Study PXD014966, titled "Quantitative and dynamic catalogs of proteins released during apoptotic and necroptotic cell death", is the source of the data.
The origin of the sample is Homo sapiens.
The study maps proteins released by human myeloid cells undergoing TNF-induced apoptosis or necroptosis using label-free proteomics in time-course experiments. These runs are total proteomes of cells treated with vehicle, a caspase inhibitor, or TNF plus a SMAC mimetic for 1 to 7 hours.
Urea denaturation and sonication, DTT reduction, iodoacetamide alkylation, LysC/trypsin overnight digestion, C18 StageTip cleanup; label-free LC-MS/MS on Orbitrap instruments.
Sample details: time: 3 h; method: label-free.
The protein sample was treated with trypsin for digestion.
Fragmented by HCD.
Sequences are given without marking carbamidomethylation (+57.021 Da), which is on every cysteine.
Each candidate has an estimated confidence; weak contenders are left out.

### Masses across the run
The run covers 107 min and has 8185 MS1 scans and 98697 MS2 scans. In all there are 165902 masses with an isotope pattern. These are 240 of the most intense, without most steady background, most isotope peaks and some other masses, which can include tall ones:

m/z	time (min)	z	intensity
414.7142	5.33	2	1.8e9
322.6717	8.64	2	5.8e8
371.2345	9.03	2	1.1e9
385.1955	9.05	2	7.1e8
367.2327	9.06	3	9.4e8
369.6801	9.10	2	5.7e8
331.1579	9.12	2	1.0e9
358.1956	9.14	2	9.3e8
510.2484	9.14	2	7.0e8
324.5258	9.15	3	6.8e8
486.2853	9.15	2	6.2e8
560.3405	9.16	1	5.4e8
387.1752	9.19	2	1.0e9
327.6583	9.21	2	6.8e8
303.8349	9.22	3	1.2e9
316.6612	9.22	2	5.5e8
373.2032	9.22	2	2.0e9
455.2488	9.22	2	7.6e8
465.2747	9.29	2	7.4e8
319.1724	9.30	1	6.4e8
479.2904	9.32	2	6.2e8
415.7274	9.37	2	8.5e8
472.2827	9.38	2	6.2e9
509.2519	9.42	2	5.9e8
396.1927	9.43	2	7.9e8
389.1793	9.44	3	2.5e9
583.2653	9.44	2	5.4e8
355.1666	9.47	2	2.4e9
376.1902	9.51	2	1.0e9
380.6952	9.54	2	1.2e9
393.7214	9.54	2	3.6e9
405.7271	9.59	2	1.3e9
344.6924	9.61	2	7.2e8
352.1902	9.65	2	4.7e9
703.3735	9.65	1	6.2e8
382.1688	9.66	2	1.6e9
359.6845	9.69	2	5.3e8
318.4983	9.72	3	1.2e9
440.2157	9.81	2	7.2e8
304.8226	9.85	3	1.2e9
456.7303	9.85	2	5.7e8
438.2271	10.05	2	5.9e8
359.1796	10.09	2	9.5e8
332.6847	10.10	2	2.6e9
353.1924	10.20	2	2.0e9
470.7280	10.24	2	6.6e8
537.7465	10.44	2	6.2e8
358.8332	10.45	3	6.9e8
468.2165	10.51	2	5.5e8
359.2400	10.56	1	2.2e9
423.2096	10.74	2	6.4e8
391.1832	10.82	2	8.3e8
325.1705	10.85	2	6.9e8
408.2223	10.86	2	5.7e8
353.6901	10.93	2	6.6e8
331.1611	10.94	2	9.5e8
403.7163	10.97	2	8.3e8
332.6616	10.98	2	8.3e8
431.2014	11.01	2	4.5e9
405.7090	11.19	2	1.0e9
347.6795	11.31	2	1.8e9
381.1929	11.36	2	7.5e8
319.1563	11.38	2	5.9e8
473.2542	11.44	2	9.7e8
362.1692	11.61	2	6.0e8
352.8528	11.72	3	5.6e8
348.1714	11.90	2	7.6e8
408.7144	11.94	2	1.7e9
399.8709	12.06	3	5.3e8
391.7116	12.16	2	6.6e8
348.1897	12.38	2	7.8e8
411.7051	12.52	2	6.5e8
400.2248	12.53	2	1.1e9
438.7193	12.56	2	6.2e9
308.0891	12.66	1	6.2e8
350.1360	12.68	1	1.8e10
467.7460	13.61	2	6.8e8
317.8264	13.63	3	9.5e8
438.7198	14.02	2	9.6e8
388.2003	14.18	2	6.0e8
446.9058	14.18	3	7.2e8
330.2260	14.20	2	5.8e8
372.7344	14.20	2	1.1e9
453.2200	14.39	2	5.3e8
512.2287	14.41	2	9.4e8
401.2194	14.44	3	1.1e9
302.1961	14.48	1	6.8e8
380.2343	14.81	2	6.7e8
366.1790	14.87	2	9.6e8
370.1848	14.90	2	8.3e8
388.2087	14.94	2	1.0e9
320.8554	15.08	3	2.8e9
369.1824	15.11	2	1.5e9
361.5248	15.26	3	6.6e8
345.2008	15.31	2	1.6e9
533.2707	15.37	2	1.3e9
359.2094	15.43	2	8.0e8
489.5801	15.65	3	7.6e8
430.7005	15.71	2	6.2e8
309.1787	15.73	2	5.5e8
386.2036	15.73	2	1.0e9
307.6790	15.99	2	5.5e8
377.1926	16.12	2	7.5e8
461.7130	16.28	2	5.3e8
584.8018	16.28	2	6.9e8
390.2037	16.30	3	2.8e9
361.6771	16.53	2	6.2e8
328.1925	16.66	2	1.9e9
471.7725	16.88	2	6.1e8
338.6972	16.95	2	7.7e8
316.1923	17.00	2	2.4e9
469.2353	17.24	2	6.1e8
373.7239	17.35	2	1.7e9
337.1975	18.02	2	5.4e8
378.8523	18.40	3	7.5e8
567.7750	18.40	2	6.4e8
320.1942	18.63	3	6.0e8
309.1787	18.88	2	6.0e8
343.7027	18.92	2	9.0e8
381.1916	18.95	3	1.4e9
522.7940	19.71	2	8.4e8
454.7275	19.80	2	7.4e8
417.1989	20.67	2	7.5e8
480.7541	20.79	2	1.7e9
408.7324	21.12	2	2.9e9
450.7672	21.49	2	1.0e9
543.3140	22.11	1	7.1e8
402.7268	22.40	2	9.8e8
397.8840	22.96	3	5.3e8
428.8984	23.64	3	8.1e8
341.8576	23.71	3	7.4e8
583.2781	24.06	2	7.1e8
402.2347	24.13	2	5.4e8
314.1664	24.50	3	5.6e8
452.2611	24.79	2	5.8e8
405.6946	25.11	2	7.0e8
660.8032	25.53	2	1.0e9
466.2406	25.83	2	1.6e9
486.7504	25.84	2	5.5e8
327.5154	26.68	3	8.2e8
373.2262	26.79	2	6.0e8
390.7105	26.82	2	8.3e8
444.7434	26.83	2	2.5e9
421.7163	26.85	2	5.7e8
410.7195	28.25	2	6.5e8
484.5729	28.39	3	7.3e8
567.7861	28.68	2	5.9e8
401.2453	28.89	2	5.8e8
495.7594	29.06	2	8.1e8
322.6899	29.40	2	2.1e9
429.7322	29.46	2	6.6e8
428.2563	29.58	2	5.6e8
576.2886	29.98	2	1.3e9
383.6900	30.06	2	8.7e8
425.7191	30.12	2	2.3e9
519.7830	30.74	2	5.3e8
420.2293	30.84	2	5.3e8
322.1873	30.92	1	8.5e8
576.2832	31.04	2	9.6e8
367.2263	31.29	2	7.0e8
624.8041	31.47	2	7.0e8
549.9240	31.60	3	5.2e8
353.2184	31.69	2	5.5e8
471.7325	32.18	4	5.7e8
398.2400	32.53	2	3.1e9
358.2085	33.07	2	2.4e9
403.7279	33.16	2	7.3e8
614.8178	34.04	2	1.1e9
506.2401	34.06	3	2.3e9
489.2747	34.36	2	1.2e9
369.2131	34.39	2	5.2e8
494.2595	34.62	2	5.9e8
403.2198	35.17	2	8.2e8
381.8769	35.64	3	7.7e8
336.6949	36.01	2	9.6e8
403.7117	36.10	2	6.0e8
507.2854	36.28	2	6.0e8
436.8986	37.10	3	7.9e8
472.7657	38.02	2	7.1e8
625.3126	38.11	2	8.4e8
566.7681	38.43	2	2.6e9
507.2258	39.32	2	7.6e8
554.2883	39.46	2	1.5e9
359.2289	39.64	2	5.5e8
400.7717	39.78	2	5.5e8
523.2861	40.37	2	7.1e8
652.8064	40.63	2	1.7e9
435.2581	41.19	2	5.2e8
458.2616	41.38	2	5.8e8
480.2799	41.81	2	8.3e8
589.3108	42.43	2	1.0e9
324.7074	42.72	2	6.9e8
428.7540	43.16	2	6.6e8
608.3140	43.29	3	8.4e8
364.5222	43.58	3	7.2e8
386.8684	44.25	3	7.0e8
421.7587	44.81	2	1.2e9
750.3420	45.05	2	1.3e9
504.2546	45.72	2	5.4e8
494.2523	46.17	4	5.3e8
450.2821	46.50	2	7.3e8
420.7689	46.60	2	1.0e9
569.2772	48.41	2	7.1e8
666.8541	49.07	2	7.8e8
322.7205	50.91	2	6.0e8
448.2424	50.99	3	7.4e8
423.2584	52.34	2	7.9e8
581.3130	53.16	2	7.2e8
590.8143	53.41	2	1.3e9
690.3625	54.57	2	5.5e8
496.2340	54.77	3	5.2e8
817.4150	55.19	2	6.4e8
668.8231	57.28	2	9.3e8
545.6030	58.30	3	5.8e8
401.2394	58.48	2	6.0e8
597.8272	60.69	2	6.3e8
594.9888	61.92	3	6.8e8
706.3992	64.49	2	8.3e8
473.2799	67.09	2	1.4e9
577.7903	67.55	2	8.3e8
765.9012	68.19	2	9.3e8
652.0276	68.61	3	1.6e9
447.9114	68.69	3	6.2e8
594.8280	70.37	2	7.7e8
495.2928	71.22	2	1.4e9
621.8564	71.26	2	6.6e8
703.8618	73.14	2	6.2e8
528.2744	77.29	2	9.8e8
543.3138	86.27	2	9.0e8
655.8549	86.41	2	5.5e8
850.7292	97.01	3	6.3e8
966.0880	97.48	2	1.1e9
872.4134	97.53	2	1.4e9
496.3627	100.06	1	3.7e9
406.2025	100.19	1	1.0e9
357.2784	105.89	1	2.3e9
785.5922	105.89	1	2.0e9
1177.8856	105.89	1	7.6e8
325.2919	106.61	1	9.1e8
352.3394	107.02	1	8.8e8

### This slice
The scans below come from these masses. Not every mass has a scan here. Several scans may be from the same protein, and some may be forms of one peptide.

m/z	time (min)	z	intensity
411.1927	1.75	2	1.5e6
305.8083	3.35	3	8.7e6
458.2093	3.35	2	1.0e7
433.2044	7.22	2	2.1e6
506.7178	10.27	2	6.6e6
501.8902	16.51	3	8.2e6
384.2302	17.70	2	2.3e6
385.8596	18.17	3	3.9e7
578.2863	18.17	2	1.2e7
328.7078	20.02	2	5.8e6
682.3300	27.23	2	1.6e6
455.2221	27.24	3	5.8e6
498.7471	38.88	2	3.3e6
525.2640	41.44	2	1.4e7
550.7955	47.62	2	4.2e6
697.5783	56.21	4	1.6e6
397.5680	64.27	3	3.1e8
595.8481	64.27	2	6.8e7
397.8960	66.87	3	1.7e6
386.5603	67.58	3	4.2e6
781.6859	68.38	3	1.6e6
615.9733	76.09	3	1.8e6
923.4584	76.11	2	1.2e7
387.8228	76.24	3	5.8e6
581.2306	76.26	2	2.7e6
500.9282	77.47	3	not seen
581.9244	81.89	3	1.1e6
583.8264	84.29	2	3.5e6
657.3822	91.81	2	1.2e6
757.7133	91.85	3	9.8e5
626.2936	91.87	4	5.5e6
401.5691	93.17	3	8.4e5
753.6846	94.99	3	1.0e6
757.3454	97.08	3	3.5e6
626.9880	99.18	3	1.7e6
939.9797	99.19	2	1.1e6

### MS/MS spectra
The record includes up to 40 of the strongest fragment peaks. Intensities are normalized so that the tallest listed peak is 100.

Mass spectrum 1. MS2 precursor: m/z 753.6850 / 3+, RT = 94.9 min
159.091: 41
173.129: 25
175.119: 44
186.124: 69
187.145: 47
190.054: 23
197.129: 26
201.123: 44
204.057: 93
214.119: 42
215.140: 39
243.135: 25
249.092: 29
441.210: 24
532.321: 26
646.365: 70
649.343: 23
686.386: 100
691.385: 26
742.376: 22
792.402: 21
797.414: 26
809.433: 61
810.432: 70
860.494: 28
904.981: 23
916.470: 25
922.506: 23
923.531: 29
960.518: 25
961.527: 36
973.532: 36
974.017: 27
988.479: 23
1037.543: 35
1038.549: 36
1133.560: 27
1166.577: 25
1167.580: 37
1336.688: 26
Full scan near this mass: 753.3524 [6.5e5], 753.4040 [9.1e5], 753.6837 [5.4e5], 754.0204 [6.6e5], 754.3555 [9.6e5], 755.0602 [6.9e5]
Assigned peaks: nothing assigned
Best match: no confident match
Seems to contain ions of: NVVHQLSVTLEDLYNGATRK, 3+, precursor 753.07. Ions: b2 214.12, y5 532.32, y6 646.37, b6 691.39, y8 922.51, y9 1037.54, y10 1166.58

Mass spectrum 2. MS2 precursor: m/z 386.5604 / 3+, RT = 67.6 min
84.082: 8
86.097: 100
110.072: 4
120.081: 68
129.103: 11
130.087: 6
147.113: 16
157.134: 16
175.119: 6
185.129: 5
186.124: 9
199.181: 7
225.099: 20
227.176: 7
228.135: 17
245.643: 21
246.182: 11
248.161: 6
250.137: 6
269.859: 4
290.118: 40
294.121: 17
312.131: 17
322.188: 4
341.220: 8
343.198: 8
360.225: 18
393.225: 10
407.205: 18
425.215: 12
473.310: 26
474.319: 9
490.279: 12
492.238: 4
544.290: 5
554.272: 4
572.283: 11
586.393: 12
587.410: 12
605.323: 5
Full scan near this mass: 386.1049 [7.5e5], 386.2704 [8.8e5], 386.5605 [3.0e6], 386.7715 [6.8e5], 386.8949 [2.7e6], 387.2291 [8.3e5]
Assigned peaks:
* 147.11 = y1 +K
* 246.18 = y2 +V
* 360.23 = y3 +N
* 473.31 = y4 +I
* 586.39 = y5 +L
* 225.10 = b2 +SH
* 312.13 = b3 +S
* 425.22 = b4 +I
* 572.28 = b5 +F
* 129.10 = y1-18
* 130.09 = y1-17
* 343.20 = y3-17
* 294.12 = b3-18
* 407.21 = b4-18
* 554.27 = b5-18
* 544.29 = a5
* 199.18 = internal-LI-28
* 227.18 = internal-LI
* 228.14 = internal-IN
* 341.22 = internal-LIN
* 84.08 = imm. K-17
* 86.10 = imm. L/I
* 110.07 = imm. H
* 120.08 = imm. F
Best match: SHSIFLINVK
Estimated confidence: very high
Alternatives: n/a
Protein: Kinesin-1 heavy chain (KIF5B, P33176)

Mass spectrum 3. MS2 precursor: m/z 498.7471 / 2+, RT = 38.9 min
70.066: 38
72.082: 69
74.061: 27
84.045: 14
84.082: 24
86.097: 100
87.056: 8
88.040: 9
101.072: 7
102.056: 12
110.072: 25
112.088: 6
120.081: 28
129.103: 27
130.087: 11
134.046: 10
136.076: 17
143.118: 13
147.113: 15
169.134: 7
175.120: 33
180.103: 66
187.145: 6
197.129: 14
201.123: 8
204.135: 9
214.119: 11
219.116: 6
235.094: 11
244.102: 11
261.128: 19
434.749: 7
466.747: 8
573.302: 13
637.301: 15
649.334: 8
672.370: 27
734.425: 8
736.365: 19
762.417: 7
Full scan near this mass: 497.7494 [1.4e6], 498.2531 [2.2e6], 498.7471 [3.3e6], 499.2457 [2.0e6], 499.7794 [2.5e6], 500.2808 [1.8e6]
Assigned peaks:
* 175.12 = y1 +R
* 637.30 = y5
* 736.37 = y6 +V
* 261.13 = b2 +LM(ox)
* 573.30 = y5-64
* 672.37 = y6-64
* 197.13 = b2-64
* 466.75 = parent-64^2
* 72.08 = imm. V
* 86.10 = imm. L/I
* 88.04 = imm. D
* 112.09 = imm. R-17
Best match: LM(ox)VSM(ox)LDR
Estimated confidence: high
Alternatives: n/a
Protein: Sorcin (SRI, P30626)

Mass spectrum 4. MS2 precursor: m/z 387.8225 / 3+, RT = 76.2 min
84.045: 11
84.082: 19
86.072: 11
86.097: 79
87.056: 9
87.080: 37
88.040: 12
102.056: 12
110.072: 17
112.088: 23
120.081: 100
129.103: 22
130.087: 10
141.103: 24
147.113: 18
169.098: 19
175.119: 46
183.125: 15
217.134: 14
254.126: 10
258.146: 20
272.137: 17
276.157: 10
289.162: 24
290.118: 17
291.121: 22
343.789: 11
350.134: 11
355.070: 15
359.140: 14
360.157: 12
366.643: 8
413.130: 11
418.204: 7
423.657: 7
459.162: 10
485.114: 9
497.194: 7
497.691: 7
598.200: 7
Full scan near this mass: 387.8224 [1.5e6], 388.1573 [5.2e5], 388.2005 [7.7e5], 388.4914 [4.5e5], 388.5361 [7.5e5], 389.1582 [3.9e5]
Assigned peaks:
* 175.12 = y1 +R
* 289.16 = y2 +N
* 418.20 = y3 +E
* 423.66 = y6^2 +D(fe)LF
* 497.19 = y7^2 +F
* 169.10 = b2 +AP
* 272.14 = y2-17
* 141.10 = a2
* 84.05 = imm. E-18
* 86.10 = imm. L/I
* 87.06 = imm. N
* 102.06 = imm. E
* 112.09 = imm. R-17
* 120.08 = imm. F
Best match: APFDLFENR + an iron(III) ion in place of three protons (+52.911 Da) (site open)
Estimated confidence: high
Alternatives: n/a
Protein: Heat shock protein HSP 90-alpha (HSP90AA1, P07900)

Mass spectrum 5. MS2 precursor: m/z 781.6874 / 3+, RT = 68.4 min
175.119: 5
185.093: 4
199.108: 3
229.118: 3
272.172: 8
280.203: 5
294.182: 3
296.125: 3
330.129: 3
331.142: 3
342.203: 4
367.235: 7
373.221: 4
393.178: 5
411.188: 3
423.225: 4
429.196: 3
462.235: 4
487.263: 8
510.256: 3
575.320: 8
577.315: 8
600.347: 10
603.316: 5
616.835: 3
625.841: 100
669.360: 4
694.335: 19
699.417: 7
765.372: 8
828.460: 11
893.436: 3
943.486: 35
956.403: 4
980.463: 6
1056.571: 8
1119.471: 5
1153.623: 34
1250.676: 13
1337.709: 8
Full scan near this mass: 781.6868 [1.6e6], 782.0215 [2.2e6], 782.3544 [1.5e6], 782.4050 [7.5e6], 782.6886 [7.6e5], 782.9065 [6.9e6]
Assigned peaks:
* 175.12 = y1 +R
* 694.34 = y5
* 765.37 = y6 +A
* 893.44 = y7 +Q
* 980.46 = y8 +S
* 330.13 = b3 +EAE
* 429.20 = b4 +V
* 411.19 = b4-18
* 510.26 = b5-18
Best match: EAEVVLCGGTESMSQAPYCVR
Estimated confidence: high
Alternatives: n/a
Protein: 3-ketoacyl-CoA thiolase, mitochondrial (ACAA2, P42765)
Looks chimeric with: EPSPPIDEVINTPR, 2+, precursor 782.41. Ions: y2 272.17, y3 373.22, y4 487.26, y5 600.35, y6 699.42, y7 828.46, y8 943.49, y9 1056.57, y10 1153.62, y11 1250.68, y12 1337.71

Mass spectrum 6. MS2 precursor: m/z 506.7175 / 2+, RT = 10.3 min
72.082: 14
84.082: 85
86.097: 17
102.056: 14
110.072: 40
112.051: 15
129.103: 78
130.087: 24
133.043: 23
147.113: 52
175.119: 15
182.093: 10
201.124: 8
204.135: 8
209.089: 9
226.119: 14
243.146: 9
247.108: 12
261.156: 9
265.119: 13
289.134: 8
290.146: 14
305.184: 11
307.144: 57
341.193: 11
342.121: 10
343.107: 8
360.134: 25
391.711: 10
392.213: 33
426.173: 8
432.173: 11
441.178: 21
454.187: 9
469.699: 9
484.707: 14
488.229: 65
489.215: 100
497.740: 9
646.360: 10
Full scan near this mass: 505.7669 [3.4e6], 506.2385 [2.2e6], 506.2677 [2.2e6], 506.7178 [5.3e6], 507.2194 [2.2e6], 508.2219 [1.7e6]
Assigned peaks: nothing assigned
Best match: no peptide assigned

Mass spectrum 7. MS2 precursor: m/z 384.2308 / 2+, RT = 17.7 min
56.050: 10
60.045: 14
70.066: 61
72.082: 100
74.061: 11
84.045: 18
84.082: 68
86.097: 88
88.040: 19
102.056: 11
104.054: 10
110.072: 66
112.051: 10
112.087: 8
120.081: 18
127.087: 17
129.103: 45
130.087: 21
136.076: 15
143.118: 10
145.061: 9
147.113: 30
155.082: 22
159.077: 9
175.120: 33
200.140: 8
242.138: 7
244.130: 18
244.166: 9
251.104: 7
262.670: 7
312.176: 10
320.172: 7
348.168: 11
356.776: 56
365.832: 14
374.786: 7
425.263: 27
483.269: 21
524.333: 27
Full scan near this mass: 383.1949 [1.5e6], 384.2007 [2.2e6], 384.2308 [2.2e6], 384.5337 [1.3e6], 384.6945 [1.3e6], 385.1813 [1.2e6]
Assigned peaks:
* 175.12 = y1 +R
* 312.18 = y2 +H
* 425.26 = y3 +L
* 524.33 = y4 +V
* 262.67 = y4^2
* 145.06 = b2 +SG
* 244.13 = b3 +V
* 60.05 = a1
* 72.08 = imm. V
* 86.10 = imm. L/I
* 110.07 = imm. H
* 112.09 = imm. R-17
Best match: SGVVLHR
Estimated confidence: very high
Alternatives: n/a
Protein: Tyrosine-protein kinase Fes/Fps (FES, P07332)

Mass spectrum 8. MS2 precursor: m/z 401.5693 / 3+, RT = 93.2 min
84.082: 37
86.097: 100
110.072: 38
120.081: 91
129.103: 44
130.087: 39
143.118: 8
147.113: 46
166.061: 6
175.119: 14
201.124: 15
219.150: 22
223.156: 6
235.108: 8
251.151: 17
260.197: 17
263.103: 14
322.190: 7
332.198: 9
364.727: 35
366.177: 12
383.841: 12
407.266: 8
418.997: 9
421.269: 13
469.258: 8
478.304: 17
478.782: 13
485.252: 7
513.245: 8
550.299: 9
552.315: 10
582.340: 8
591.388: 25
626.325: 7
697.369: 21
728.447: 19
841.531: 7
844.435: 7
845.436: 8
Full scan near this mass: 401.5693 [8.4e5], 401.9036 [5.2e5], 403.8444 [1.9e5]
Assigned peaks:
* 147.11 = y1 +K
* 260.20 = y2 +L
* 407.27 = y3 +F
* 478.30 = y4 +A
* 591.39 = y5 +L
* 728.45 = y6 +H
* 364.73 = y6^2
* 841.53 = y7 +I
* 421.27 = y7^2
* 478.78 = y8^2 +D
* 552.32 = y9^2 +F
* 129.10 = y1-18
* 130.09 = y1-17
* 219.15 = a2
* 223.16 = internal-IH-28
* 235.11 = internal-FD-28
* 251.15 = internal-IH
* 263.10 = internal-FD
* 322.19 = internal-HLA
* 332.20 = internal-LAF
* 366.18 = internal-DIH
* 469.26 = internal-HLAF
* 513.25 = internal-FDIH
* 84.08 = imm. K-17
* 86.10 = imm. L/I
* 110.07 = imm. H
* 120.08 = imm. F
Best match: VFDIHLAFLK
Estimated confidence: very high
Alternatives: n/a
Protein: Dedicator of cytokinesis protein 11 (DOCK11, Q5JSL3)

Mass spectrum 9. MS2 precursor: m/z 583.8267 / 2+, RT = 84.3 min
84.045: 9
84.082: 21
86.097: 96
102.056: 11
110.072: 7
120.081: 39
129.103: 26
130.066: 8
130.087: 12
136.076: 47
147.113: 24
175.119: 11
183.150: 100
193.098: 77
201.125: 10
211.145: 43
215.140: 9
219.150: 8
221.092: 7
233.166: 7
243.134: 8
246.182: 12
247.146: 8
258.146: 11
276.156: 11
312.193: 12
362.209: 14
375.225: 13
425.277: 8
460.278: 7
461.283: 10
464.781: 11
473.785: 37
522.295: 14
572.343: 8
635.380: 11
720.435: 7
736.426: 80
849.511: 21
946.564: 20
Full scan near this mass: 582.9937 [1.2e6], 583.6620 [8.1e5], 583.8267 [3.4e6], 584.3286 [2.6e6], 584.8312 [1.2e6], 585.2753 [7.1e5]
Assigned peaks:
* 147.11 = y1 +K
* 276.16 = y2 +E
* 375.23 = y3 +V
* 522.30 = y4 +F
* 635.38 = y5 +L
* 736.43 = y6 +T
* 849.51 = y7 +I
* 946.56 = y8 +P
* 473.79 = y8^2
* 221.09 = b2 +GY
* 129.10 = y1-18
* 130.09 = y1-17
* 258.15 = y2-18
* 464.78 = y8-18^2
* 193.10 = a2
* 183.15 = internal-PI-28
* 211.15 = internal-PI
* 215.14 = internal-IT
* 219.15 = internal-FV-28
* 247.15 = internal-FV
* 312.19 = internal-PIT
* 362.21 = internal-TLF
* 425.28 = internal-PITL
* 572.34 = internal-PITLF
* 84.05 = imm. E-18
* 84.08 = imm. K-17
* 86.10 = imm. L/I
* 102.06 = imm. E
* 120.08 = imm. F
* 136.08 = imm. Y
Best match: GYPITLFVEK
Estimated confidence: very high
Alternatives: n/a
Protein: Heat shock protein HSP 90-alpha (HSP90AA1, P07900) (or a close relative)

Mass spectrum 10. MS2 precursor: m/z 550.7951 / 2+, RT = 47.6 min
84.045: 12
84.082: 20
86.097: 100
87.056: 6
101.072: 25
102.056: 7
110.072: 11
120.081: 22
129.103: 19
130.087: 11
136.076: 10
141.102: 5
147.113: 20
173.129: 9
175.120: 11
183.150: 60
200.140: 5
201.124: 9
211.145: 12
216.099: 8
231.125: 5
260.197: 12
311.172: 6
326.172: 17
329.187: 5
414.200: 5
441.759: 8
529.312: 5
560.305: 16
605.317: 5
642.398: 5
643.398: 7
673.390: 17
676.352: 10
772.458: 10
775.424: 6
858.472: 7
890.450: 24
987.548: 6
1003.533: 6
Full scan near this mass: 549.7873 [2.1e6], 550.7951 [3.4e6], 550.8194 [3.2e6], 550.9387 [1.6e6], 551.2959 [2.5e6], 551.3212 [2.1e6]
Assigned peaks:
* 147.11 = y1 +K
* 260.20 = y2 +I
* 605.32 = y5 +TDE
* 676.35 = y6 +A
* 775.42 = y7 +V
* 890.45 = y8 +D
* 1003.53 = y9 +I
* 211.15 = b2 +PI
* 326.17 = b3 +D
* 129.10 = y1-18
* 130.09 = y1-17
* 183.15 = a2
* 84.05 = imm. E-18
* 84.08 = imm. K-17
* 86.10 = imm. L/I
* 102.06 = imm. E
Best match: PIDVATDEIK
Estimated confidence: very high
Alternatives: n/a
Protein: Dedicator of cytokinesis protein 11 (DOCK11, Q5JSL3)

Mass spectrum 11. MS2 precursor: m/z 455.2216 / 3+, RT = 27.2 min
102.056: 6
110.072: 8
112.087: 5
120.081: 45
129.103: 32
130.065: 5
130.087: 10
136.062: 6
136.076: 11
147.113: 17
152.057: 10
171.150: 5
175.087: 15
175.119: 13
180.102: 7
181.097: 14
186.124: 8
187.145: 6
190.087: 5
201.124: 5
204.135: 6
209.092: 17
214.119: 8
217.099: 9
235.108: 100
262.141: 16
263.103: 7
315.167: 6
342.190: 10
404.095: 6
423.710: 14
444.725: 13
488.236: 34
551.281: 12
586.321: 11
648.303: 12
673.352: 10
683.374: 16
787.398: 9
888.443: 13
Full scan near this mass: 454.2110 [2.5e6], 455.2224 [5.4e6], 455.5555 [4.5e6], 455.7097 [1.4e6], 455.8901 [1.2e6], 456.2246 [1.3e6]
Assigned peaks:
* 147.11 = y1 +K
* 262.14 = y2 +D
* 488.24 = y4 +PE
* 673.35 = y6 +GK
* 787.40 = y7 +N
* 888.44 = y8 +T
* 444.73 = y8^2
* 551.28 = y11^2 +GGV
* 263.10 = b2 +DF
* 129.10 = y1-18
* 130.09 = y1-17
* 235.11 = a2
* 186.12 = internal-GK
* 201.12 = internal-VT
* 214.12 = internal-GGV
* 315.17 = internal-VTN
* 102.06 = imm. E
* 120.08 = imm. F
Best match: DFGGVTNGKPEDK
Estimated confidence: very high
Alternatives: n/a
Protein: Complex I assembly factor ACAD9, mitochondrial (ACAD9, Q9H845)

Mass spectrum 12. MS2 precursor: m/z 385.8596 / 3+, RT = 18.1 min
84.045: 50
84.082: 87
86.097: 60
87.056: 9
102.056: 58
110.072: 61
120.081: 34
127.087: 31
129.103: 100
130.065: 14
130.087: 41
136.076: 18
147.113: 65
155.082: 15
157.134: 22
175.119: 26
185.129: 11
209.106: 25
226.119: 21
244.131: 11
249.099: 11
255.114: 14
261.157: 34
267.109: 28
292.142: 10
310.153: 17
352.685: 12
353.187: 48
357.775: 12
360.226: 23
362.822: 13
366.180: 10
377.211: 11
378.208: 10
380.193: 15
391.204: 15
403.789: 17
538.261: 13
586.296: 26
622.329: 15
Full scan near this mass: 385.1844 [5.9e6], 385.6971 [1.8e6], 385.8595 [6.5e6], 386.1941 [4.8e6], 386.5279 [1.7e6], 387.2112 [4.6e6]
Assigned peaks:
* 147.11 = y1 +K
* 261.16 = y2 +N
* 360.23 = y3 +V
* 310.15 = b3 +TAH
* 538.26 = b5 +LD
* 129.10 = y1-18
* 130.09 = y1-17
* 244.13 = y2-17
* 155.08 = b2-18
* 292.14 = b3-18
* 366.18 = internal-HLD
* 84.05 = imm. E-18
* 84.08 = imm. K-17
* 86.10 = imm. L/I
* 87.06 = imm. N
* 102.06 = imm. E
* 110.07 = imm. H
Best match: TAHLDEEVNK
Estimated confidence: very high
Alternatives: n/a
Protein: C-1-tetrahydrofolate synthase, cytoplasmic (MTHFD1, P11586)

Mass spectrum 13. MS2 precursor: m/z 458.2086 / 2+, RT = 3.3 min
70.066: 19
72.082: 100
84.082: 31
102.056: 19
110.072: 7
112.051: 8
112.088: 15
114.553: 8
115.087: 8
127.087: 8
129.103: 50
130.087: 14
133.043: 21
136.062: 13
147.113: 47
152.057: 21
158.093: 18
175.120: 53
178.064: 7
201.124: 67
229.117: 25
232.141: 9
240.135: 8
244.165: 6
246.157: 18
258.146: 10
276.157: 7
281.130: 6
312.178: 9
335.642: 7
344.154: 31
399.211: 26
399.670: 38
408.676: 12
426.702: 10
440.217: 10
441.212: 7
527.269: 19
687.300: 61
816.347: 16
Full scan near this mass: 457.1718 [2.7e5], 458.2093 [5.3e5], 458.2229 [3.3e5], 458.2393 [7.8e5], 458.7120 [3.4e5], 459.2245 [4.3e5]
Assigned peaks:
* 175.12 = y1 +R
* 312.18 = y2 +H
* 399.21 = y3 +S
* 527.27 = y4 +Q
* 687.30 = y5 +C
* 344.15 = y5^2
* 816.35 = y6 +E
* 408.68 = y6^2
* 229.12 = b2 +VE
* 158.09 = y1-17
* 335.64 = y5-17^2
* 399.67 = y6-18^2
* 201.12 = a2
* 72.08 = imm. V
* 102.06 = imm. E
* 110.07 = imm. H
* 112.09 = imm. R-17
* 133.04 = imm. C(cam)
Best match: VECQSHR
Estimated confidence: very high
Alternatives: n/a
Protein: Proteasome subunit alpha type-7 (PSMA7, O14818)

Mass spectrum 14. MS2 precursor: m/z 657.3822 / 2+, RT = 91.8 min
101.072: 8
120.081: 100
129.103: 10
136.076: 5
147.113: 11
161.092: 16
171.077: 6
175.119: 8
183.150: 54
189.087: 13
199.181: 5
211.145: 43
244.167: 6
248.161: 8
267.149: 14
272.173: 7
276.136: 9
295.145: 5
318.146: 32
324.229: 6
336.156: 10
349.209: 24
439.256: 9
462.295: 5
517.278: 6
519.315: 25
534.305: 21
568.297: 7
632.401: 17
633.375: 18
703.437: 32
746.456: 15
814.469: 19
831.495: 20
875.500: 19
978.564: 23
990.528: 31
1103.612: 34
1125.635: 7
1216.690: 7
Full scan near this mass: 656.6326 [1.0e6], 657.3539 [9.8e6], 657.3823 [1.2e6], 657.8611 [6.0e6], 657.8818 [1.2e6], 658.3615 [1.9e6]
Assigned peaks:
* 175.12 = y1 +R
* 534.31 = y4 +PVY
* 633.38 = y5 +V
* 746.46 = y6 +I
* 875.50 = y7 +E
* 990.53 = y8 +D
* 1103.61 = y9 +L
* 1216.69 = y10 +L
* 211.15 = b2 +PL
* 324.23 = b3 +L
* 439.26 = b4 +D
* 568.30 = b5 +E
* 517.28 = y4-17
* 183.15 = a2
* 136.08 = imm. Y
Best match: PLLDEIVPVYR
Estimated confidence: high
Alternatives: n/a
Protein: Golgi resident protein GCP60 (ACBD3, Q9H3P7)

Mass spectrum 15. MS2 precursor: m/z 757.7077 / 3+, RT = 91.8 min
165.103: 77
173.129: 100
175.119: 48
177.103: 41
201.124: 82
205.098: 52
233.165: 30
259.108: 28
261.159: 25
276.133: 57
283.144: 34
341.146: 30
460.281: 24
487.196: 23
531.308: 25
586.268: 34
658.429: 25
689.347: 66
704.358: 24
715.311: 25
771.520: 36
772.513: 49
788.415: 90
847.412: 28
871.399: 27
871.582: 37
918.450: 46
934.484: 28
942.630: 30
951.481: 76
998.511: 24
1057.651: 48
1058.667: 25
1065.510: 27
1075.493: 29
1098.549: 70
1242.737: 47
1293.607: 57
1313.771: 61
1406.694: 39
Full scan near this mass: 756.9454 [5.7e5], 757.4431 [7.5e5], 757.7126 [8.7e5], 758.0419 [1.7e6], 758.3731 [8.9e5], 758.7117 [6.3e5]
Assigned peaks:
* 531.31 = y4
* 847.41 = y7 +NSD
* 918.45 = y8 +A
* 1065.51 = y9 +F
* 1293.61 = y11 +NN
* 1406.69 = y12 +I
* 998.51 = y17^2
* 276.13 = b2 +FQ
* 259.11 = b2-17
Best match: FQESLFIINNFANSDRPMK
Estimated confidence: high
Alternatives: n/a
Protein: Dedicator of cytokinesis protein 11 (DOCK11, Q5JSL3)

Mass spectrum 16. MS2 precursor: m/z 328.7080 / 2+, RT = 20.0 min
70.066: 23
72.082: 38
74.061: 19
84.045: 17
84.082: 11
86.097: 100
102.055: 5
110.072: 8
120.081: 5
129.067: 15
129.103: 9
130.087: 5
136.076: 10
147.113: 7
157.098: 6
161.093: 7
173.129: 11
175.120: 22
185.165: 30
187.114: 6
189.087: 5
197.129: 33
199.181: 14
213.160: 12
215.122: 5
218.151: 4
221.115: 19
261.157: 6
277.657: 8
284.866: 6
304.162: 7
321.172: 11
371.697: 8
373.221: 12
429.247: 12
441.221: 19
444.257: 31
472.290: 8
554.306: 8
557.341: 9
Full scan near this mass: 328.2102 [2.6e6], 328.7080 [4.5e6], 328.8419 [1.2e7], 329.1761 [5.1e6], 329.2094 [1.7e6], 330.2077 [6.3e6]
Assigned peaks: nothing assigned
Best match: not identified

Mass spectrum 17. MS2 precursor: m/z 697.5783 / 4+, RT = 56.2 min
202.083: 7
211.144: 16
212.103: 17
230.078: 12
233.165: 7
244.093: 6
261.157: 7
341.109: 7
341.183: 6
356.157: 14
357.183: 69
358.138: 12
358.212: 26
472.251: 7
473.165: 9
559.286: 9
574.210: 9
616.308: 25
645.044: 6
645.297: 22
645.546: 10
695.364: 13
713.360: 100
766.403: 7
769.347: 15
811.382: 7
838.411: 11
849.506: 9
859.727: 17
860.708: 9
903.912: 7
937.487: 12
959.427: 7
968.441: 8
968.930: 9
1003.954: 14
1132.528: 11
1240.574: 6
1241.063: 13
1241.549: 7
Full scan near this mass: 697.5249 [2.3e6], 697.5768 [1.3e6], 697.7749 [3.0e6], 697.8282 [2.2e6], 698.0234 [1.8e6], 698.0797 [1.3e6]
Assigned peaks:
* 903.91 = y16^2
* 968.44 = y17^2 +E
* 1003.95 = y18^2 +A
* 1132.53 = y21^2 +GSL
* 1240.57 = y23^2 +SE
* 859.73 = y24^3 +P
* 645.04 = y24^4
* 211.14 = b2 +PL
* 959.43 = y17-18^2
Best match: PLPSEGSLAEADHTAHEEMEAHTTVK
Estimated confidence: low
Alternatives: n/a
Protein: SAFB-like transcription modulator (SLTM, Q9NWH9), if the peptide is right

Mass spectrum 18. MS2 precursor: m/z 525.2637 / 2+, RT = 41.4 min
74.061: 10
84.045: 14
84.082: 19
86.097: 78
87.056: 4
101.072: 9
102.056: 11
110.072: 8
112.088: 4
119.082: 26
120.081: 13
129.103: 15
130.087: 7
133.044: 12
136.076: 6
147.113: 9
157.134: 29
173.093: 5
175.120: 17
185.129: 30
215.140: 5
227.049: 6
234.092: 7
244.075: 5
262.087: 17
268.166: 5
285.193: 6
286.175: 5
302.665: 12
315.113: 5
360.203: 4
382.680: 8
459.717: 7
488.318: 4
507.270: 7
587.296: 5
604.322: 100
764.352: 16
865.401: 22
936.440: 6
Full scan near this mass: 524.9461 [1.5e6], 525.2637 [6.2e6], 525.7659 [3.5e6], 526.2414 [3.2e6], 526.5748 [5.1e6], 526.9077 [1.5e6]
Assigned peaks:
* 175.12 = y1 +R
* 360.20 = y3 +NA
* 507.27 = y4 +F
* 604.32 = y5 +P
* 302.67 = y5^2
* 764.35 = y6 +C
* 382.68 = y6^2
* 865.40 = y7 +T
* 936.44 = y8 +A
* 185.13 = b2 +LA
* 286.18 = b3 +T
* 587.30 = y5-17
* 459.72 = y8-18^2
* 268.17 = b3-18
* 157.13 = a2
* 173.09 = internal-AT
* 234.09 = internal-TC-28
* 244.08 = internal-TC-18
* 262.09 = internal-TC
* 74.06 = imm. T
* 86.10 = imm. L/I
* 87.06 = imm. N
* 112.09 = imm. R-17
* 120.08 = imm. F
* 133.04 = imm. C(cam)
Best match: LATCPFNAR
Estimated confidence: very high
Alternatives: n/a
Protein: Gametocyte-specific factor 1 (GTSF1, Q8WW33)

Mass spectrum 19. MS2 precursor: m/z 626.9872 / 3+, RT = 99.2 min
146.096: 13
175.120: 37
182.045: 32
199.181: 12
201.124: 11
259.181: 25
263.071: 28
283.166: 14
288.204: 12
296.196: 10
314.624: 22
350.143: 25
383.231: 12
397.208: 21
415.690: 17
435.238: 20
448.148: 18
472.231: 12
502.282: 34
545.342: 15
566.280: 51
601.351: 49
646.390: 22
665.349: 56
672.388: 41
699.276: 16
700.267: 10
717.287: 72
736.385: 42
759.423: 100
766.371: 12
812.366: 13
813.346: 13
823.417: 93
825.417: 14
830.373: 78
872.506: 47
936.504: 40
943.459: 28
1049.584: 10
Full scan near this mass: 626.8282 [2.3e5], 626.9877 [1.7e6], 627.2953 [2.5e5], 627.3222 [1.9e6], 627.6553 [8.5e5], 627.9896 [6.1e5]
Assigned peaks:
* 175.12 = y1 +R
* 288.20 = y2 +L
* 435.24 = y3 +M(ox)
* 566.28 = y4 +M
* 665.35 = y5 +V
* 736.39 = y6 +A
* 823.42 = y7 +S
* 936.50 = y8 +L
* 1049.58 = y9 +L
* 263.07 = b2 +DM(ox)
* 448.15 = b4 +AN
* 717.29 = b7 +PTA
* 830.37 = b8 +L
* 943.46 = b9 +L
* 502.28 = y4-64
* 601.35 = y5-64
* 672.39 = y6-64
* 759.42 = y7-64
* 872.51 = y8-64
* 699.28 = b7-18
* 700.27 = b7-17
* 766.37 = b8-64
* 812.37 = b8-18
* 813.35 = b8-17
* 201.12 = internal-LS
* 383.23 = internal-PTAL
Best match: DM(ox)ANPTALLLSAVMM(ox)LR
Estimated confidence: high
Alternatives: DM(ox)ANPTALLLSAVM(ox)MLR [very low]
Localization is not certain.
Protein: Isocitrate dehydrogenase [NAD] subunit alpha, mitochondrial (IDH3A, P50213)

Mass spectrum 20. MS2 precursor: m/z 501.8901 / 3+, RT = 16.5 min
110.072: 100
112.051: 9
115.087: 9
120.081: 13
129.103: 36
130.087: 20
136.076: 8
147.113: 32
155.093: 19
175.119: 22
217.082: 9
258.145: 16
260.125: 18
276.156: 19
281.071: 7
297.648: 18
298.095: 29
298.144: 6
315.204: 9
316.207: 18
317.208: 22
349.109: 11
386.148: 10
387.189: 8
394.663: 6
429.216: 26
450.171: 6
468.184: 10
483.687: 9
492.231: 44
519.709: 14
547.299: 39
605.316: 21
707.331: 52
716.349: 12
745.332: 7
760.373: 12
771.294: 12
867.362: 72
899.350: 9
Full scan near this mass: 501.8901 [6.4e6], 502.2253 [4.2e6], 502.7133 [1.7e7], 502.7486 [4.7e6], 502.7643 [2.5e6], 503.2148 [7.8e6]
Assigned peaks: nothing assigned
Best match: none found

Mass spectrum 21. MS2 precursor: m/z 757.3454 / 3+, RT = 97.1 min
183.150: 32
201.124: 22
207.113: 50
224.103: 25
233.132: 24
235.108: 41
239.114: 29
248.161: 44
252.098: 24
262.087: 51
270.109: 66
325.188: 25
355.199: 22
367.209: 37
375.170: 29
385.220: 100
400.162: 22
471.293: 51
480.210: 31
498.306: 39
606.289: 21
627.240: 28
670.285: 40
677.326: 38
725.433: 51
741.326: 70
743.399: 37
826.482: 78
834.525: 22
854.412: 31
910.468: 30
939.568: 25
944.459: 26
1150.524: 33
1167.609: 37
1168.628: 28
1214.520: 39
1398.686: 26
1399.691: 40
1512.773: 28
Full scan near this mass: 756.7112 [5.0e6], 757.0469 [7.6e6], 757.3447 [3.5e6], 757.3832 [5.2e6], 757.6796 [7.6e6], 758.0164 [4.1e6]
Assigned peaks:
* 670.29 = y5
* 741.33 = y6 +A
* 854.41 = y7 +L
* 1214.52 = y10 +AEC
* 270.11 = y4-17^2
* 606.29 = y5-64
* 677.33 = y6-64
* 1150.52 = y10-64
Best match: GSGTQLFDHIAECLANFM(ox)DK
Estimated confidence: low
Alternatives: n/a
Protein: Hexokinase-2 (HK2, P52789), if the peptide is right
Looks chimeric with: DGPLNM(ox)ILDDGGDLTNLIHTK, 3+, precursor 756.71. Ions: y2 248.16, y3 385.22, y4 498.31, y6 725.43, y7 826.48, y8 939.57, y11 1168.63, y13 1398.69

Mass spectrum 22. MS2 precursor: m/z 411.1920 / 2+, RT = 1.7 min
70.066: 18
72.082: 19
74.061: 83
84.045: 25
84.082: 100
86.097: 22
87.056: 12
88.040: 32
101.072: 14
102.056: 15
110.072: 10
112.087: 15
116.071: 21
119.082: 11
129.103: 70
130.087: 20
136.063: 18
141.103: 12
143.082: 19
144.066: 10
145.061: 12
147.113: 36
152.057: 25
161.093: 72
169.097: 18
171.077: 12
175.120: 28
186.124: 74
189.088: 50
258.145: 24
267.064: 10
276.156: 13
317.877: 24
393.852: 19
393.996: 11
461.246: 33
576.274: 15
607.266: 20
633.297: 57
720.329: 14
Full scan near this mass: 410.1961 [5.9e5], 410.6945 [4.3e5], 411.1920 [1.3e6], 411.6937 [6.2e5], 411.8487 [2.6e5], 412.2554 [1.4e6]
Assigned peaks:
* 175.12 = y1 +R
* 461.25 = y4 +TNA
* 576.27 = y5 +D
* 633.30 = y6 +G
* 720.33 = y7 +S
* 189.09 = b2 +TS
* 171.08 = b2-18
* 74.06 = a1
* 161.09 = a2
* 87.06 = imm. N
* 88.04 = imm. D
* 112.09 = imm. R-17
Best match: TSGDTNAR
Estimated confidence: very high
Alternatives: n/a
Protein: Nuclear pore complex protein Nup93 (NUP93, Q8N1F7)

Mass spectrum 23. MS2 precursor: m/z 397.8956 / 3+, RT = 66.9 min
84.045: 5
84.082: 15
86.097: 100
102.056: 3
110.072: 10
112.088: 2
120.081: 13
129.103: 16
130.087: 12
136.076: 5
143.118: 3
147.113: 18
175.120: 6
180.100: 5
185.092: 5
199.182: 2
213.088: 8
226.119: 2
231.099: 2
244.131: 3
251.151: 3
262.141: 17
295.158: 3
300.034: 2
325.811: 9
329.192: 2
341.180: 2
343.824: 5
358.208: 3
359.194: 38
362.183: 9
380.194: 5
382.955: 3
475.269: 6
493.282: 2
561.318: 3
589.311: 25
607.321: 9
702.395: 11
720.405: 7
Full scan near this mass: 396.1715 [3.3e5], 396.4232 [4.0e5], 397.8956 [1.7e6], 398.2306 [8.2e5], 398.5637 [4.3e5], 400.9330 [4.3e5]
Assigned peaks:
* 147.11 = y1 +K
* 262.14 = y2 +N(deam)
* 359.19 = y3 +P
* 180.10 = y3^2
* 380.19 = b3 +ELH
* 493.28 = b4 +I
* 607.32 = b5 +N
* 720.41 = b6 +L
* 129.10 = y1-18
* 130.09 = y1-17
* 244.13 = y2-18
* 341.18 = y3-18
* 362.18 = b3-18
* 589.31 = b5-18
* 295.16 = b5-18^2
* 702.40 = b6-18
* 102.06 = a1
* 185.09 = internal-PN(deam)-28
* 213.09 = internal-PN(deam)
* 251.15 = internal-LH
* 84.05 = imm. E-18
* 84.08 = imm. K-17
* 86.10 = imm. L/I
* 110.07 = imm. H
Best match: ELHINLIPN(deam)K
Estimated confidence: very high
Alternatives: n/a
Protein: Heat shock protein HSP 90-alpha (HSP90AA1, P07900) (or a close relative)

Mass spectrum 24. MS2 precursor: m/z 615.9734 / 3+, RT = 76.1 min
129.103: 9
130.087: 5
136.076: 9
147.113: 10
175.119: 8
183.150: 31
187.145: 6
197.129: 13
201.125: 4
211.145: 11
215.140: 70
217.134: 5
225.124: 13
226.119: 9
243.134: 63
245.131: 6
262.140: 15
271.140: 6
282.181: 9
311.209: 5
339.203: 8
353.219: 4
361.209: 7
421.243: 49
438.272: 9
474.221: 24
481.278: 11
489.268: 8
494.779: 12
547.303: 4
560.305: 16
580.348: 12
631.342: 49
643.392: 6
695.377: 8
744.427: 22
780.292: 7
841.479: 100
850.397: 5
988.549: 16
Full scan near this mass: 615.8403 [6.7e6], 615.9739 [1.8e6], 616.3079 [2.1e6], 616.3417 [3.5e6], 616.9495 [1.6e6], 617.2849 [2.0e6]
Assigned peaks:
* 147.11 = y1 +K
* 262.14 = y2 +D
* 474.22 = y4 +PD
* 850.40 = y7 +NYV
* 226.12 = b3 +PGA
* 339.20 = b4 +I
* 438.27 = b5 +V
* 129.10 = y1-18
* 130.09 = y1-17
* 311.21 = a4
* 136.08 = imm. Y
Best match: PGAIVIDCGINYVPDDK
Estimated confidence: high
Alternatives: n/a
Protein: C-1-tetrahydrofolate synthase, cytoplasmic (MTHFD1, P11586)

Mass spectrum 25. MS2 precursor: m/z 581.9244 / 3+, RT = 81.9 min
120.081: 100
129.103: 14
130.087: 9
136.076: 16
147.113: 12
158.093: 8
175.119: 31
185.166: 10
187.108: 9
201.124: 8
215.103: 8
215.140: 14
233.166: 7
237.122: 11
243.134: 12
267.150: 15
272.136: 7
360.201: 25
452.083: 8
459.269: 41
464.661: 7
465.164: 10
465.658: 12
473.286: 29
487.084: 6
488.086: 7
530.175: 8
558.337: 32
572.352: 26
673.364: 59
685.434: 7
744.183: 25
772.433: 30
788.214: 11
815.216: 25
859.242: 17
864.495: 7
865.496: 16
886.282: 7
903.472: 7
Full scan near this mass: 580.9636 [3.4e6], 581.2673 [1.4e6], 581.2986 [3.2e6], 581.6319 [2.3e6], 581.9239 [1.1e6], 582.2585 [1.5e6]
Assigned peaks:
* 175.12 = y1 +R
* 360.20 = y3 +AN
* 459.27 = y4 +V
* 558.34 = y5 +V
* 673.36 = y6 +D
* 772.43 = y7 +V
* 788.21 = b7
* 859.24 = b8 +A
* 158.09 = y1-17
* 272.14 = y2-17
* 187.11 = internal-VD-28
* 215.10 = internal-VD
* 120.08 = imm. F
Best match: GFGTDEQAIVDVVANR, carrying an iron(III) ion in place of three protons (+52.911 Da) at an undetermined site
Estimated confidence: high
Alternatives: n/a
Protein: Annexin A7 (ANXA7, P20073)

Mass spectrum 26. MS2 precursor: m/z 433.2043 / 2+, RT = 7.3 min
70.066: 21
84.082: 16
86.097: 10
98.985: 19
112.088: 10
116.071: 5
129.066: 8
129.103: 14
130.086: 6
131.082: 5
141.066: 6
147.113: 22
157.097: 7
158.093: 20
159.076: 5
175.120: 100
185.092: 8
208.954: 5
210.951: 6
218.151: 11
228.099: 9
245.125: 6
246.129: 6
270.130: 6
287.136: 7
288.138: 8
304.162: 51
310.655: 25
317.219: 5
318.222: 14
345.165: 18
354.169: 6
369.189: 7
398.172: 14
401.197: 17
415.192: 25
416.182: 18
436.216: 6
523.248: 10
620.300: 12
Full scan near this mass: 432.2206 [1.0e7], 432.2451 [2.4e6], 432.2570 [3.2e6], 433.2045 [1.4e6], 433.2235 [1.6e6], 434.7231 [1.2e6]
Assigned peaks:
* 175.12 = y1 +R
* 436.22 = y4 +SSS
* 523.25 = y5 +S
* 620.30 = y6 +P
* 310.66 = y6^2
* 354.17 = y7^2 +S
* 159.08 = b2 +GT
* 158.09 = y1-17
* 245.13 = y2-17
* 345.17 = y7-18^2
* 141.07 = b2-18
* 228.10 = b3-18
* 131.08 = a2
* 157.10 = internal-SP-28
* 185.09 = internal-SP
* 70.07 = imm. P
* 112.09 = imm. R-17
Best match: GTSPSSSSR
Estimated confidence: very high
Alternatives: n/a
Protein: Nuclear pore complex protein Nup93 (NUP93, Q8N1F7)

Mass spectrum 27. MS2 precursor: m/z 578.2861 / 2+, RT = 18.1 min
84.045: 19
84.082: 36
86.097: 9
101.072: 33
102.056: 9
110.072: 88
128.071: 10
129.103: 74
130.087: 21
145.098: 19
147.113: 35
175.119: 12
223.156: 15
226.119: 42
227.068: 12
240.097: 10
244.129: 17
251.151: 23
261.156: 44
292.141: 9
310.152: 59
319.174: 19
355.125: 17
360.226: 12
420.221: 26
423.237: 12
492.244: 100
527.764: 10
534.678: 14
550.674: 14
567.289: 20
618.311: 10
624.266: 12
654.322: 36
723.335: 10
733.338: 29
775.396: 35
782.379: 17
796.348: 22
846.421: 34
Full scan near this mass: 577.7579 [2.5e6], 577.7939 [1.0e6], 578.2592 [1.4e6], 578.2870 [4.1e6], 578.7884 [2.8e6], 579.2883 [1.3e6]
Same neutral mass as scan 12, in a different charge state and at about the same time. The peaks in common include scan 12's b3, y1, y2 and y3.
Assigned peaks:
* 147.11 = y1 +K
* 261.16 = y2 +N
* 360.23 = y3 +V
* 618.31 = y5 +EE
* 733.34 = y6 +D
* 846.42 = y7 +L
* 492.24 = y8^2 +H
* 527.76 = y9^2 +A
* 310.15 = b3 +TAH
* 423.24 = b4 +L
* 796.35 = b7 +DEE
* 129.10 = y1-18
* 130.09 = y1-17
* 244.13 = y2-17
* 292.14 = b3-18
* 145.10 = a2
* 223.16 = internal-HL-28
* 251.15 = internal-HL
* 84.05 = imm. E-18
* 84.08 = imm. K-17
* 86.10 = imm. L/I
* 102.06 = imm. E
* 110.07 = imm. H
Best match: TAHLDEEVNK
Estimated confidence: very high
Alternatives: n/a
Protein: C-1-tetrahydrofolate synthase, cytoplasmic (MTHFD1, P11586)
Looks chimeric with: EDQQSFTGSR, 2+, precursor 577.76. Ions: y1 175.12, y3 319.17, y4 420.22, y5 567.29, y6 654.32, y7 782.38

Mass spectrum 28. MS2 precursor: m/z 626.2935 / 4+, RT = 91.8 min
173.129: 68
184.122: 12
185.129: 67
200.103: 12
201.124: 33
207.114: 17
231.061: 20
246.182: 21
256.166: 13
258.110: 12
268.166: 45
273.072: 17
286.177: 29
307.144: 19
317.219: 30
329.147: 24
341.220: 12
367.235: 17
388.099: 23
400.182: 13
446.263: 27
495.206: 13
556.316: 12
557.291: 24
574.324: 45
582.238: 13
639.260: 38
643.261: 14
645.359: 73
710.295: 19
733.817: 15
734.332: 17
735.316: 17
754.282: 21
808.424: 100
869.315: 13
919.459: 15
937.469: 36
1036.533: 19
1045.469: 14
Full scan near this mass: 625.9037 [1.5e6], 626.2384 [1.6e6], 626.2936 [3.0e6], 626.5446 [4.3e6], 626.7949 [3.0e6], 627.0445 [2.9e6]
Assigned peaks:
* 246.18 = y2 +VK
* 317.22 = y3 +A
* 446.26 = y4 +E
* 574.32 = y5 +Q
* 645.36 = y6 +A
* 808.42 = y7 +Y
* 937.47 = y8 +E
* 1036.53 = y9 +V
* 185.13 = b2 +AI
* 286.18 = b3 +T
* 733.82 = b13^2
* 556.32 = y5-18
* 557.29 = y5-17
* 919.46 = y8-18
* 268.17 = b3-18
* 367.24 = b4-18
* 173.13 = internal-TV-28
* 200.10 = internal-AQ
* 201.12 = internal-TV
* 258.11 = internal-QE
* 329.15 = internal-AQE
* 400.18 = internal-AQEA
Best match: AITVFSPDGHLFQVEYAQEAVK with an iron(III) ion in place of three protons (+52.911 Da) (unlocalised)
Estimated confidence: low
Alternatives: n/a
Protein: Proteasome subunit alpha type-7 (PSMA7, O14818) (or a close relative), if the peptide is right

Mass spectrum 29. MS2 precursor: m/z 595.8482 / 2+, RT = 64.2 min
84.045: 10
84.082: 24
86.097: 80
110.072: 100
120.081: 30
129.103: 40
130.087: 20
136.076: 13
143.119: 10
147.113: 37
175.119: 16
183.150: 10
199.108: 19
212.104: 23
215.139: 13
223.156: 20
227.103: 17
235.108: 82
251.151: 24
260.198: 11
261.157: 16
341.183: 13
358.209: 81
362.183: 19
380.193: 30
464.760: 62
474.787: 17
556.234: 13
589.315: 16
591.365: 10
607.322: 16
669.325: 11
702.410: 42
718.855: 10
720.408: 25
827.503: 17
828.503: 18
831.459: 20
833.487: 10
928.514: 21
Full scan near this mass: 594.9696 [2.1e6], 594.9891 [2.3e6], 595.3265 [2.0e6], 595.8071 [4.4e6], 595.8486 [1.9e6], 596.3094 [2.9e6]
Relative to scan 23, this peptide measures about 0.98 Da lighter. Recurring here: that scan's b3, b5, b6 and y1. Shifted by that mass: scan 23's y2 to 261.16, y3 to 358.21.
Assigned peaks:
* 147.11 = y1 +K
* 261.16 = y2 +N
* 358.21 = y3 +P
* 474.79 = y8^2
* 380.19 = b3 +ELH
* 607.32 = b5 +IN
* 720.41 = b6 +L
* 833.49 = b7 +I
* 129.10 = y1-18
* 130.09 = y1-17
* 341.18 = y3-17
* 362.18 = b3-18
* 589.32 = b5-18
* 215.14 = a2
* 212.10 = internal-PN
* 223.16 = internal-LH-28
* 251.15 = internal-LH
* 84.05 = imm. E-18
* 84.08 = imm. K-17
* 86.10 = imm. L/I
* 110.07 = imm. H
Best match: ELHINLIPNK
Estimated confidence: very high
Alternatives: n/a
Protein: Heat shock protein HSP 90-alpha (HSP90AA1, P07900) (or a close relative)

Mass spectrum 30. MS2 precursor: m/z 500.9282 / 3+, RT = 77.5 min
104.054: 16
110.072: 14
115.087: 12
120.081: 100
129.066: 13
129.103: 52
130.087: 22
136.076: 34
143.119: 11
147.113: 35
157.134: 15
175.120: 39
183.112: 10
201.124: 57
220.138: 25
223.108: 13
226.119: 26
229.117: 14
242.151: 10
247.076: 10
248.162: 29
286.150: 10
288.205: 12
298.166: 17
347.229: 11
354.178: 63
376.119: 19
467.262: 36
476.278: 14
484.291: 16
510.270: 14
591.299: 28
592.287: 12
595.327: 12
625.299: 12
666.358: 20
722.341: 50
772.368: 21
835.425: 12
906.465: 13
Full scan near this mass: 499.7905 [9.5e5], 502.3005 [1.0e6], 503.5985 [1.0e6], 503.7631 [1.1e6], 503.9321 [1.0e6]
Assigned peaks:
* 147.11 = y1 +K
* 248.16 = y2 +T
* 347.23 = y3 +V
* 476.28 = y4 +E
* 591.30 = y5 +D
* 722.34 = y6 +M
* 835.43 = y7 +L
* 906.47 = y8 +A
* 226.12 = b2 +PQ
* 354.18 = b3 +Q
* 467.26 = b4 +I
* 595.33 = b5 +Q
* 666.36 = b6 +A
* 129.10 = y1-18
* 130.09 = y1-17
* 183.11 = internal-VT-18
* 201.12 = internal-VT
* 229.12 = internal-EV
* 242.15 = internal-QI
* 247.08 = internal-MD
* 376.12 = internal-MDE
* 104.05 = imm. M
Best match: PQQIQALMDEVTK
Estimated confidence: very high
Alternatives: n/a
Protein: Methionine--tRNA ligase, cytoplasmic (MARS1, P56192)

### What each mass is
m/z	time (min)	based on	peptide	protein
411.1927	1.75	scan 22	TSGDTNAR	NUP93
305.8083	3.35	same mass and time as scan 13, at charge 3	VECQSHR	PSMA7
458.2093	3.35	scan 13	VECQSHR	PSMA7
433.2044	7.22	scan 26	GTSPSSSSR	NUP93
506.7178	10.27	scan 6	unknown	-
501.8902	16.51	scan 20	unknown	-
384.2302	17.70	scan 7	SGVVLHR	FES
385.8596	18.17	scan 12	TAHLDEEVNK	MTHFD1
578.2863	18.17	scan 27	TAHLDEEVNK	MTHFD1
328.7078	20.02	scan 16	unknown	-
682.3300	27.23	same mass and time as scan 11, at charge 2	DFGGVTNGKPEDK	ACAD9
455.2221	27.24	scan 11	DFGGVTNGKPEDK	ACAD9
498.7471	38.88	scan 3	LM(ox)VSM(ox)LDR	SRI
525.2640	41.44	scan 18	LATCPFNAR	GTSF1
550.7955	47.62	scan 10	PIDVATDEIK	DOCK11
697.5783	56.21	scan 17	PLPSEGSLAEADHTAHEEMEAHTTVK (uncertain)	SLTM, if the peptide is right
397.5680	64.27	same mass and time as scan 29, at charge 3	ELHINLIPNK	HSP90AA1 (or a close relative)
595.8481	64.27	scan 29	ELHINLIPNK	HSP90AA1 (or a close relative)
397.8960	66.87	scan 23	ELHINLIPN(deam)K	HSP90AA1 (or a close relative)
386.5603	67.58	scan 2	SHSIFLINVK	KIF5B
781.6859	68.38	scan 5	EAEVVLCGGTESMSQAPYCVR	ACAA2
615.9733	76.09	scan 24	PGAIVIDCGINYVPDDK	MTHFD1
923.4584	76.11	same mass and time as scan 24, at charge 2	PGAIVIDCGINYVPDDK	MTHFD1
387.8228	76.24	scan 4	APFDLFENR with an iron(III) ion in place of three protons (+52.911 Da) (unlocalised)	HSP90AA1
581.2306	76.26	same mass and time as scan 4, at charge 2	APFDLFENR with an iron(III) ion in place of three protons (+52.911 Da) (unlocalised)	HSP90AA1
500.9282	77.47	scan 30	PQQIQALMDEVTK	MARS1
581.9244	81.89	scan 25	GFGTDEQAIVDVVANR and an iron(III) ion in place of three protons (+52.911 Da), position not fixed by the fragments	ANXA7
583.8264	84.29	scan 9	GYPITLFVEK	HSP90AA1 (or a close relative)
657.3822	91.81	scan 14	PLLDEIVPVYR	ACBD3
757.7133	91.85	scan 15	FQESLFIINNFANSDRPMK	DOCK11
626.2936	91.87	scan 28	AITVFSPDGHLFQVEYAQEAVK + an iron(III) ion in place of three protons (+52.911 Da) (site open) (only a guess)	PSMA7 (or a close relative), if the peptide is right
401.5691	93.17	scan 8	VFDIHLAFLK	DOCK11
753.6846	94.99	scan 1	unknown	-
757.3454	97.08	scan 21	GSGTQLFDHIAECLANFM(ox)DK (uncertain)	HK2, if the peptide is right
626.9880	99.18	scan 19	DM(ox)ANPTALLLSAVMM(ox)LR (site uncertain)	IDH3A
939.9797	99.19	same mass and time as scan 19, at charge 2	DM(ox)ANPTALLLSAVMM(ox)LR (site uncertain)	IDH3A

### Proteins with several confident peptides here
- Scans 4, 9, 23 and 29: 3 peptides of Heat shock protein HSP 90-alpha (HSP90AA1, P07900). These scans cover residues 75-84, 215-224 and 347-355 of its 732 residues. 2 of the peptides could also come from a close relative.
- Scans 8, 10 and 15: 3 peptides of Dedicator of cytokinesis protein 11 (DOCK11, Q5JSL3). These scans cover residues 1436-1445, 1547-1565 and 1914-1923 of its 2073 residues.
- Scans 12, 24 and 27: 2 peptides of C-1-tetrahydrofolate synthase, cytoplasmic (MTHFD1, P11586). These scans cover residues 199-208 and 229-245 of its 935 residues.
- Scans 22 and 26: 2 peptides of Nuclear pore complex protein Nup93 (NUP93, Q8N1F7). These scans cover residues 765-773 and 803-810 of its 819 residues.